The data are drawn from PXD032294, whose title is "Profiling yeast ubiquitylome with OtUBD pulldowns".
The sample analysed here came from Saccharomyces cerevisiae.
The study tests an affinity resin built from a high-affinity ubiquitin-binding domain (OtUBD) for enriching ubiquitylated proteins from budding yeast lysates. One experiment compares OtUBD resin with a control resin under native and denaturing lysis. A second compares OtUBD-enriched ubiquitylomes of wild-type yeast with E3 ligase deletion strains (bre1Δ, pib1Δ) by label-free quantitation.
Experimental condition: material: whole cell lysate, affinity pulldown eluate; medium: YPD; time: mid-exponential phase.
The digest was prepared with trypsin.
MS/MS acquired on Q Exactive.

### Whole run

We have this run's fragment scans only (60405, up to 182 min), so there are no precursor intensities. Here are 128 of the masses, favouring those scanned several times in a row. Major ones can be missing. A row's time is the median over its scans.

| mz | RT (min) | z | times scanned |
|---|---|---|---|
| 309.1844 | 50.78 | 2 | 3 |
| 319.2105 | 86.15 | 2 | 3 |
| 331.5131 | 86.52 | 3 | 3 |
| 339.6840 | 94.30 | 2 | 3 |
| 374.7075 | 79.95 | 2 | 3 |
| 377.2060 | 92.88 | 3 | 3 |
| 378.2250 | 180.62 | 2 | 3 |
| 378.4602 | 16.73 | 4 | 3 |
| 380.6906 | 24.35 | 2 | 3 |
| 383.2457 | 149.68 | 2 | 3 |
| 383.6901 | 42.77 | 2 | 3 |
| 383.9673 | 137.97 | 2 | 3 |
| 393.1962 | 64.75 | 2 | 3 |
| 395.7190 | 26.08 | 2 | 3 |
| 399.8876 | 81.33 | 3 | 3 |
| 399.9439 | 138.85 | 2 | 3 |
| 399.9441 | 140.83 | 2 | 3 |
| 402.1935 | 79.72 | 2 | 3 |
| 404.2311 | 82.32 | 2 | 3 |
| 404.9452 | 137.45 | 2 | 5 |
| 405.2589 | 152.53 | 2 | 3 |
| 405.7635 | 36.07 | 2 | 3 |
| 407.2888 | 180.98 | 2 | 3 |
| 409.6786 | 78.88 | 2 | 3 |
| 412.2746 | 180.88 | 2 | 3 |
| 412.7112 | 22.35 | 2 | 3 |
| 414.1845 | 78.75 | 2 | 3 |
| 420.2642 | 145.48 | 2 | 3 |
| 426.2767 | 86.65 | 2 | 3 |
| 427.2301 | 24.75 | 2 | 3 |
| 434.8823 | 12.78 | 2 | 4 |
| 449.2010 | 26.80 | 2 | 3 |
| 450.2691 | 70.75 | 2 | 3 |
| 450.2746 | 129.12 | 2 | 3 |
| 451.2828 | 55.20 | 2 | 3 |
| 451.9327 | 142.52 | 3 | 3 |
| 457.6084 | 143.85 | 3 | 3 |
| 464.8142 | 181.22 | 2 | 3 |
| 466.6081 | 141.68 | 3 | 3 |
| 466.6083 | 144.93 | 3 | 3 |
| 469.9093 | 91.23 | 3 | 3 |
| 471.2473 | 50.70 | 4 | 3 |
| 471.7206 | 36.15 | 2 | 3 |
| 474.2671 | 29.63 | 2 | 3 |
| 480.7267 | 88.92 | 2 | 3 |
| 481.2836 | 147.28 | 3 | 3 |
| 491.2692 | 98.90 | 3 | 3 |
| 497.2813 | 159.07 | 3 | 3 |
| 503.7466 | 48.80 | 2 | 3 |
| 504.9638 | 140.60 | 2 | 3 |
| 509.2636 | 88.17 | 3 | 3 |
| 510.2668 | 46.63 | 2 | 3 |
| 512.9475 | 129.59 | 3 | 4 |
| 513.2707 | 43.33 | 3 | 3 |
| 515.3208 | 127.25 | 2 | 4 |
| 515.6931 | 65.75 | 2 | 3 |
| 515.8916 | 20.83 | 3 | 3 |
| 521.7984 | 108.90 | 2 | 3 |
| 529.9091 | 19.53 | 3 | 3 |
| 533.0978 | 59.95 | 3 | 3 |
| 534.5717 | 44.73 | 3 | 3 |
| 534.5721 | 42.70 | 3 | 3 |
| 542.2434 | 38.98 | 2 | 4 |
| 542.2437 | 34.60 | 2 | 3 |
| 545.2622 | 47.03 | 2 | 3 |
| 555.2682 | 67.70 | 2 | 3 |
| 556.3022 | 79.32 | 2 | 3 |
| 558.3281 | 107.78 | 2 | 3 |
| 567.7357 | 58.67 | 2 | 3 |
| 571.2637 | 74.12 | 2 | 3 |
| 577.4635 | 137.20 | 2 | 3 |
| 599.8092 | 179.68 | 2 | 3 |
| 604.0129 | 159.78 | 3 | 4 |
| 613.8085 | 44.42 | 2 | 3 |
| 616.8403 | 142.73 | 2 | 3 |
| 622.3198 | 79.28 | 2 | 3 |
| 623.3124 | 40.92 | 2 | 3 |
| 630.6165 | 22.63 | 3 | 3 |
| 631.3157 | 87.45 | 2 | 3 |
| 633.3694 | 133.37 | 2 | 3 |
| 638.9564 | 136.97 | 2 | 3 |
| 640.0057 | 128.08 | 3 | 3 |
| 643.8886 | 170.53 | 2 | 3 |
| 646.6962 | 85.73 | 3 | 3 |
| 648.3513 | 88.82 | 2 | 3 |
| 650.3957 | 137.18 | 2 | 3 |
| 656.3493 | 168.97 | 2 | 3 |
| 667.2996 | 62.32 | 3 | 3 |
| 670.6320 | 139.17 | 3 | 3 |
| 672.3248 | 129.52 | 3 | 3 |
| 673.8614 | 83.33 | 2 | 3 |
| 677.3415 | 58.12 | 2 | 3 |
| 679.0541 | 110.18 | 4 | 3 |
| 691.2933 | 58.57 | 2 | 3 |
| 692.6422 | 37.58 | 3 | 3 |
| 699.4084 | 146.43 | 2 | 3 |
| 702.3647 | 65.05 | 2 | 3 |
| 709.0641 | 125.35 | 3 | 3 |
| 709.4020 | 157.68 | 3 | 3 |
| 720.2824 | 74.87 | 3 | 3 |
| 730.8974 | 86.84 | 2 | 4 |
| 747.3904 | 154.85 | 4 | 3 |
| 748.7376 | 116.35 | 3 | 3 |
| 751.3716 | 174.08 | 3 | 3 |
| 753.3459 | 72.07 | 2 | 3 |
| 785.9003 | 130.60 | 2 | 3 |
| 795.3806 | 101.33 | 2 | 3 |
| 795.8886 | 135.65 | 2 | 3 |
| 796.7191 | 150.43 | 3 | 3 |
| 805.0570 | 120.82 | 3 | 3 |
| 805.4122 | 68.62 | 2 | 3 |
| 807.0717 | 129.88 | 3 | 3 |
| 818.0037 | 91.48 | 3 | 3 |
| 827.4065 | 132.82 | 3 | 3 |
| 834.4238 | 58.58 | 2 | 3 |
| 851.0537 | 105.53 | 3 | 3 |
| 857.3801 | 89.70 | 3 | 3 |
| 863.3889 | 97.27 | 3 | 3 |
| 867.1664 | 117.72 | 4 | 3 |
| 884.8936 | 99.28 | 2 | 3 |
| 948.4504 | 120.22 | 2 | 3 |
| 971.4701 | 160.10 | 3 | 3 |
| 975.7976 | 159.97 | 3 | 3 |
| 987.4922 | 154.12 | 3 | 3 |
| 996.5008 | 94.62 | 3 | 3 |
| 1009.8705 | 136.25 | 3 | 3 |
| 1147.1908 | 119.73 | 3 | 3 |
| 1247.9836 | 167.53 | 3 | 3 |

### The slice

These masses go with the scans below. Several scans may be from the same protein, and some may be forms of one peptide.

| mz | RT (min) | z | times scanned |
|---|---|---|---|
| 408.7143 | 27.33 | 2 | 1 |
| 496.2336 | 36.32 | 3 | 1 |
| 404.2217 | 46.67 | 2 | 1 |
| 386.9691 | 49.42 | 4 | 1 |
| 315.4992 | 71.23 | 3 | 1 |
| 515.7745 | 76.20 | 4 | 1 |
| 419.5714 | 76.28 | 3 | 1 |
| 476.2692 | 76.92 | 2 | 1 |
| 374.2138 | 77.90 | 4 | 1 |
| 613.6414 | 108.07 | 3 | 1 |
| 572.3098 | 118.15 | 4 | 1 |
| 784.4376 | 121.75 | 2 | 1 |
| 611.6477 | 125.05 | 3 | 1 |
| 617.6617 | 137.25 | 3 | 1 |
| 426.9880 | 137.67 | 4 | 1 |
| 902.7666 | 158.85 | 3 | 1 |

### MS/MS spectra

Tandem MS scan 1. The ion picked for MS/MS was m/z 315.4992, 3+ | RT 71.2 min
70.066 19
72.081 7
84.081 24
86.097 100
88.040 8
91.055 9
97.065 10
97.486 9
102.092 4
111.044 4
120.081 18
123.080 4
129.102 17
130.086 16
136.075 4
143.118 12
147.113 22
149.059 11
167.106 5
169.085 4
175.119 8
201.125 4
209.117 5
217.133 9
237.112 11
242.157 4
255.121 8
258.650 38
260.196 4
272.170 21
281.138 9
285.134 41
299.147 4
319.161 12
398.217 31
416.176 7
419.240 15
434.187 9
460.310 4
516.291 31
Leading candidate: FHLLDGDK
Estimated probability: 0.99
Source protein: Phosphoacetylglucosamine mutase (PCM1, P38628)
Marked peaks: 84.08 -> immonium K-NH3; 86.10 -> immonium L/I; 88.04 -> immonium D; 120.08 -> immonium F; 129.10 -> y(1)-H2O; 130.09 -> y(1)-NH3; 147.11 -> y(1); 285.13 -> b(2); 319.16 -> y(3); 398.22 -> b(3); 416.18 -> y(4)-H2O; 434.19 -> y(4)

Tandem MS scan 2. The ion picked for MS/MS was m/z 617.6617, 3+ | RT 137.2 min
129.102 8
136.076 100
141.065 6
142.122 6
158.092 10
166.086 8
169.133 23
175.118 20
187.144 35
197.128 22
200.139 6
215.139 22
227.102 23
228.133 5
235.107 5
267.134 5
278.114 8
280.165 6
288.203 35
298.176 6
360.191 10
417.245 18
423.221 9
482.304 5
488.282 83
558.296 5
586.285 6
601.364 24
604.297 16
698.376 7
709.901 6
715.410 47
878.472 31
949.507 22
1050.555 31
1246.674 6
Leading candidate: no peptide assigned

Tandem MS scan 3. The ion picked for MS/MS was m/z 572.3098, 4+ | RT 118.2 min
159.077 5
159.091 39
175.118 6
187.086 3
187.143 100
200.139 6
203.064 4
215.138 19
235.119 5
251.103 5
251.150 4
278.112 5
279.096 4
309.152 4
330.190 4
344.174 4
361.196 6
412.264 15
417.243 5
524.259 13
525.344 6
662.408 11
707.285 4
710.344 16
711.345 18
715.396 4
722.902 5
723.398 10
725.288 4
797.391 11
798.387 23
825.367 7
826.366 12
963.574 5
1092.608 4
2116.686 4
Leading candidate: no reliable match

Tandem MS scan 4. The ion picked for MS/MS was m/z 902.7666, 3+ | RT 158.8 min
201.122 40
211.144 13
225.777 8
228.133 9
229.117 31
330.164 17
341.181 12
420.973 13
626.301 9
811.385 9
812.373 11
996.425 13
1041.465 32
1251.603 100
Leading candidate: DLTPIIDDEENSIPLTEFDLSDSK
Estimated probability: 0.60
Source protein: Uncharacterized membrane protein YMR253C (YMR253C, Q04835), if the peptide is right
Marked peaks: 201.12 -> a(2); 211.14 -> int. PI; 229.12 -> b(2); 330.16 -> b(3); 626.30 -> y(11)^2; 811.39 -> y(7); 1041.47 -> y(9); 1251.60 -> y(11)

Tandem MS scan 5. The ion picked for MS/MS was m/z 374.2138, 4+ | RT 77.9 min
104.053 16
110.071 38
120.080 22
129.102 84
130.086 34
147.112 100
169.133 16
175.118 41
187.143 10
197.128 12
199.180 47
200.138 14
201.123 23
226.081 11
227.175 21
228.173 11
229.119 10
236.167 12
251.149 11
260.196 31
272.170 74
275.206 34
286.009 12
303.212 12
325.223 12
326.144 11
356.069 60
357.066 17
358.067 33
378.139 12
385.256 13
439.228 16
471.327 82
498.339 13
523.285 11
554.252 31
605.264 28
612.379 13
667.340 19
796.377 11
Leading candidate: STHLDLENIPVKK
Estimated probability: 0.99
Source protein: Myosin tail region-interacting protein MTI1 (BBC1, P47068)
Marked peaks: 110.07 -> immonium H; 129.10 -> y(1)-H2O; 130.09 -> y(1)-NH3; 147.11 -> y(1); 236.17 -> y(4)^2; 275.21 -> y(2); 325.22 -> int. PVK; 326.14 -> b(3); 439.23 -> b(4); 471.33 -> y(4); 554.25 -> b(5); 667.34 -> b(6); 796.38 -> b(7)

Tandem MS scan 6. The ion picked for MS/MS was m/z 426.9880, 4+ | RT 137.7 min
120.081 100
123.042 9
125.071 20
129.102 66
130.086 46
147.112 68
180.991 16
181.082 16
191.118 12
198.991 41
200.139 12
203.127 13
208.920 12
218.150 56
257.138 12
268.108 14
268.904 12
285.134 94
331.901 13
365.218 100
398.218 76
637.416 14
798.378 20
Compared with scan 1, this peptide measures about 760.45 Da heavier. Recurring here: that scan's b(2), b(3) and y(1).
Leading candidate: FHLLDGDKISTLFAK
Estimated probability: 0.90
Source protein: Phosphoacetylglucosamine mutase (PCM1, P38628)
Marked peaks: 120.08 -> immonium F; 129.10 -> y(1)-H2O; 130.09 -> y(1)-NH3; 147.11 -> y(1); 200.14 -> y(2)-H2O; 218.15 -> y(2); 257.14 -> a(2); 285.13 -> b(2); 365.22 -> y(3); 398.22 -> b(3); 798.38 -> b(7)

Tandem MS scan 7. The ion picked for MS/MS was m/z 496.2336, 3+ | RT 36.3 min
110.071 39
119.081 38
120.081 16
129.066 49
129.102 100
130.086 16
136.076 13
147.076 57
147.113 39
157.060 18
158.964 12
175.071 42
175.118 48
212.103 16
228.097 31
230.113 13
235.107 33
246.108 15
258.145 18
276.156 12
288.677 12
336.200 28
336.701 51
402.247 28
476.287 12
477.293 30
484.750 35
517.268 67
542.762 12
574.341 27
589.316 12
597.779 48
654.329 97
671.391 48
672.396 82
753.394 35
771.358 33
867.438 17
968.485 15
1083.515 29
Leading candidate: SSTQDTNVHDNLR
Estimated probability: 0.99
Source protein: E3 ubiquitin-protein ligase HEL2 (HEL2, Q05580)
Marked peaks: 110.07 -> immonium H; 147.08 -> a(2); 157.06 -> b(2)-H2O; 175.07 -> b(2); 175.12 -> y(1); 212.10 -> int. TQ-H2O; 230.11 -> int. TQ; 402.25 -> y(3); 484.75 -> y(8)^2; 517.27 -> y(4); 597.78 -> y(10)-NH3^2; 654.33 -> y(5); 753.39 -> y(6); 867.44 -> y(7); 968.49 -> y(8); 1083.52 -> y(9)

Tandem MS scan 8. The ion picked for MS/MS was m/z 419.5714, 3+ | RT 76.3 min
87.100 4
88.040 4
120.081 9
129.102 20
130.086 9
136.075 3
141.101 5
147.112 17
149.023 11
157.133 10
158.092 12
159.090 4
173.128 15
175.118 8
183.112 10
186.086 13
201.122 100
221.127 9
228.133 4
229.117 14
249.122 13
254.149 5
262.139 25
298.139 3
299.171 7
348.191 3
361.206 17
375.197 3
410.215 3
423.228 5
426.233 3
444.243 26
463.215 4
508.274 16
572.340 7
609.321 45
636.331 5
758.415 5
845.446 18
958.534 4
Leading candidate: INAISWKPAEK
Estimated probability: 0.99
Source protein: Actin-interacting protein 1 (AIP1, P46680)
Marked peaks: 129.10 -> y(1)-H2O; 130.09 -> y(1)-NH3; 147.11 -> y(1); 159.09 -> immonium W; 228.13 -> b(2); 298.14 -> int. PAE; 299.17 -> b(3); 423.23 -> y(7)^2; 426.23 -> y(4)-H2O; 444.24 -> y(4); 572.34 -> y(5); 758.42 -> y(6); 845.45 -> y(7); 958.53 -> y(8)

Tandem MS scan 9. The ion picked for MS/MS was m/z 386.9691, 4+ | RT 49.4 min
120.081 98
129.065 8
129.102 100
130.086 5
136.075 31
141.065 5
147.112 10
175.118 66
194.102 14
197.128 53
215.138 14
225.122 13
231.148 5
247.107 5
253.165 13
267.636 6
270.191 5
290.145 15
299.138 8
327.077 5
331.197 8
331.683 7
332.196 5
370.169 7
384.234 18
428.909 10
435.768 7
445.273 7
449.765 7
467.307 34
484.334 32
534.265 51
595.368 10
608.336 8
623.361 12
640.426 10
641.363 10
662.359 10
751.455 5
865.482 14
Leading candidate: QSVISNVDSILLEK
Estimated probability: 0.60
Source protein: Exportin-T (LOS1, P33418), if the peptide is right
Marked peaks: 129.10 -> y(1)-H2O; 130.09 -> y(1)-NH3; 147.11 -> y(1); 449.77 -> y(8)-H2O^2

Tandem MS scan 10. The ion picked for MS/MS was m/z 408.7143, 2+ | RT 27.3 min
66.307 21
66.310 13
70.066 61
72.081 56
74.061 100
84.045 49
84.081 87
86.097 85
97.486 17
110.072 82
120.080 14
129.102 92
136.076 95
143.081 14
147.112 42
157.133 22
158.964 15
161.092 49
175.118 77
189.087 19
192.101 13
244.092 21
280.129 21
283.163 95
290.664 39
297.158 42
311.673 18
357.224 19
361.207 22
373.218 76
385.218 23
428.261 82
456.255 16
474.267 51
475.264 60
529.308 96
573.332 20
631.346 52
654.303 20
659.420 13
Leading candidate: ENVTPTR
Estimated probability: 0.90
Source protein: E3 ubiquitin-protein ligase HEL2 (HEL2, Q05580)
Marked peaks: 70.07 -> immonium P; 72.08 -> immonium V; 74.06 -> immonium T; 84.05 -> immonium E-H2O; 175.12 -> y(1); 244.09 -> b(2); 373.22 -> y(3); 456.26 -> y(4)-H2O; 474.27 -> y(4); 573.33 -> y(5)

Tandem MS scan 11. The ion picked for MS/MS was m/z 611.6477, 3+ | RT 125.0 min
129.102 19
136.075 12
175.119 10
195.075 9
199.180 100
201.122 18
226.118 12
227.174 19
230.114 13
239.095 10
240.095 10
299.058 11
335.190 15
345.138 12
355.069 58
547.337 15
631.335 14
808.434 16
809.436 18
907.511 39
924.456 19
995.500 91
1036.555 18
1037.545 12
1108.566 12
Leading candidate: TQDINPQEVFNPFKR
Estimated probability: 0.99
Source protein: Trafficking protein particle complex II-specific subunit 120 (TRS120, Q04183)
Marked peaks: 175.12 -> y(1); 230.11 -> b(2); 345.14 -> b(3); 547.34 -> y(4); 631.34 -> y(10)^2; 808.43 -> y(6); 907.51 -> y(7); 1036.56 -> y(8)

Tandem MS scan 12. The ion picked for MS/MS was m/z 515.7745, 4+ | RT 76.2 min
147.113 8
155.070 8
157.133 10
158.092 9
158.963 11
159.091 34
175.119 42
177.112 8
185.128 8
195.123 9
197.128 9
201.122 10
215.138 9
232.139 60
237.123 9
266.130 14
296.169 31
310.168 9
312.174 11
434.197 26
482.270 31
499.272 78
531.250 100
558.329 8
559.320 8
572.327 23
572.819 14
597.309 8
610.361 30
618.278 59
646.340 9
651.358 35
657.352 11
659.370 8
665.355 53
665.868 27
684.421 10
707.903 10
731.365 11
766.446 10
Leading candidate: LRPDHASRPLWISPSDGR
Estimated probability: 0.99
Source protein: General transcription and DNA repair factor IIH helicase/translocase subunit XPB/SSL2 (SSL2, Q00578)
Marked peaks: 158.09 -> y(1)-NH3; 159.09 -> immonium W; 175.12 -> y(1); 201.12 -> int. IS; 232.14 -> y(2); 266.13 -> y(5)^2; 310.17 -> b(5)^2; 434.20 -> y(4); 482.27 -> b(4); 531.25 -> y(5); 618.28 -> y(6); 665.36 -> b(11)^2; 731.37 -> y(7)

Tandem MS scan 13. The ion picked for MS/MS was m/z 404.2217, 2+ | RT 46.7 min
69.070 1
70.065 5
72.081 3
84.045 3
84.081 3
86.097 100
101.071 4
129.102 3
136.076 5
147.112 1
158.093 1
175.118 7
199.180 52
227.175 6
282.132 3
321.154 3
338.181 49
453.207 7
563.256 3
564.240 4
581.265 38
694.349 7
Leading candidate: IISTMSR
Estimated probability: 0.40
Source protein: Transcription factor TOG1 (TOG1, P39961), if the peptide is right
Marked peaks: 86.10 -> immonium L/I; 158.09 -> y(1)-NH3; 175.12 -> y(1); 199.18 -> a(2); 227.18 -> b(2); 282.13 -> y(5)-H2O^2; 563.26 -> y(5)-H2O; 564.24 -> y(5)-NH3; 581.27 -> y(5); 694.35 -> y(6)

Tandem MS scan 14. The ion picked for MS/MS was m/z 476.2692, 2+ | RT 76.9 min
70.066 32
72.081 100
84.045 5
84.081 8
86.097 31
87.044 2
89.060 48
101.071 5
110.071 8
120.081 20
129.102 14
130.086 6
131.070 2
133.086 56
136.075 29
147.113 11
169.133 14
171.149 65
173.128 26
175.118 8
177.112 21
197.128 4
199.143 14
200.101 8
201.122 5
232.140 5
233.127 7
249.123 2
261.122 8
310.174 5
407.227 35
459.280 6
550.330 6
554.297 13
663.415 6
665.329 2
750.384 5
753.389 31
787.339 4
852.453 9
Leading candidate: VVAQFPYK
Estimated probability: 0.99
Source protein: Myosin tail region-interacting protein MTI1 (BBC1, P47068)
Marked peaks: 70.07 -> immonium P; 72.08 -> immonium V; 84.05 -> immonium Q-NH3; 84.08 -> immonium K-NH3; 101.07 -> immonium Q; 120.08 -> immonium F; 129.10 -> y(1)-H2O; 130.09 -> y(1)-NH3; 136.08 -> immonium Y; 147.11 -> y(1); 171.15 -> a(2); 199.14 -> b(2); 200.10 -> int. AQ; 233.13 -> int. PY-CO; 261.12 -> int. PY; 310.17 -> y(2); 407.23 -> y(3); 554.30 -> y(4); 665.33 -> y(5)-NH3; 753.39 -> y(6); 852.45 -> y(7)

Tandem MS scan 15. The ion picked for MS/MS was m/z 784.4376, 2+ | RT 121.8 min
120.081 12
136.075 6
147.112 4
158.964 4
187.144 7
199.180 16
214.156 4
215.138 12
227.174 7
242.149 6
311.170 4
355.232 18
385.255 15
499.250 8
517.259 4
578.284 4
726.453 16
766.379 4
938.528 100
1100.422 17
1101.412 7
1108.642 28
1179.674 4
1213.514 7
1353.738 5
Leading candidate: LTSSAGIPDEVIPLR
Estimated probability: 0.99
Source protein: Protein CRT10 (CRT10, Q08226)
Marked peaks: 187.14 -> a(2); 215.14 -> b(2); 242.15 -> int. AGI; 385.26 -> y(3); 499.25 -> b(6)-H2O; 517.26 -> b(6); 726.45 -> y(6); 938.53 -> y(8); 1108.64 -> y(10); 1179.67 -> y(11); 1353.74 -> y(13)

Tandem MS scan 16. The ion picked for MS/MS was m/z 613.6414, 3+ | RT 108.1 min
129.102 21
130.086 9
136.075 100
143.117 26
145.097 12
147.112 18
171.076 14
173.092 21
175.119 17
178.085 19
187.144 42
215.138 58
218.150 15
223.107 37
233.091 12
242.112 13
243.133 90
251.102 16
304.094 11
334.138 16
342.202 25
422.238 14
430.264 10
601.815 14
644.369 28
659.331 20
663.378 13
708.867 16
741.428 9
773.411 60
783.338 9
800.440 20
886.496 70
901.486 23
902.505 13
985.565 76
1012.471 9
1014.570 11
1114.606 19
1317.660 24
Leading candidate: unidentified

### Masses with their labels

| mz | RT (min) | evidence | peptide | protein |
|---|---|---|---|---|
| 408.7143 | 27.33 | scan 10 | ENVTPTR | HEL2 |
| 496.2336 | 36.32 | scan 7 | SSTQDTNVHDNLR | HEL2 |
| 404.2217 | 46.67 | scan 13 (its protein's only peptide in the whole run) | IISTMSR (only a guess) | TOG1, if the peptide is right (rests on one peptide) |
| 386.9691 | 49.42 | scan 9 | QSVISNVDSILLEK (uncertain) | LOS1, if the peptide is right |
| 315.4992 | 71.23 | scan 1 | FHLLDGDK | PCM1 |
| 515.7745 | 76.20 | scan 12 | LRPDHASRPLWISPSDGR | SSL2 |
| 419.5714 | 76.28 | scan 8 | INAISWKPAEK | AIP1 |
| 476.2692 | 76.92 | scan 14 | VVAQFPYK | BBC1 |
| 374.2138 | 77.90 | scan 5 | STHLDLENIPVKK | BBC1 |
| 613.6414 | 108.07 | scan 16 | unassigned | - |
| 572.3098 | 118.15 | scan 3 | unassigned | - |
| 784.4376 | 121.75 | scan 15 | LTSSAGIPDEVIPLR | CRT10 |
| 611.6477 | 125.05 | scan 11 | TQDINPQEVFNPFKR | TRS120 |
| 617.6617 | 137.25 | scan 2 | unassigned | - |
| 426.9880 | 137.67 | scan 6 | FHLLDGDKISTLFAK | PCM1 |
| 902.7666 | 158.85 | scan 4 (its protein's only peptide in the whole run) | DLTPIIDDEENSIPLTEFDLSDSK (uncertain) | YMR253C, if the peptide is right (rests on one peptide) |

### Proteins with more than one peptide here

- Scans 1 and 6: 2 peptides of Phosphoacetylglucosamine mutase (PCM1, P38628). These scans cover residues 315-329 of its 557 residues.
- Scans 5 and 14: 2 peptides of Myosin tail region-interacting protein MTI1 (BBC1, P47068). These scans cover residues 10-17 and 181-193 of its 1157 residues.
- Scans 7 and 10: 2 peptides of E3 ubiquitin-protein ligase HEL2 (HEL2, Q05580). These scans cover residues 7-13 and 603-615 of its 639 residues.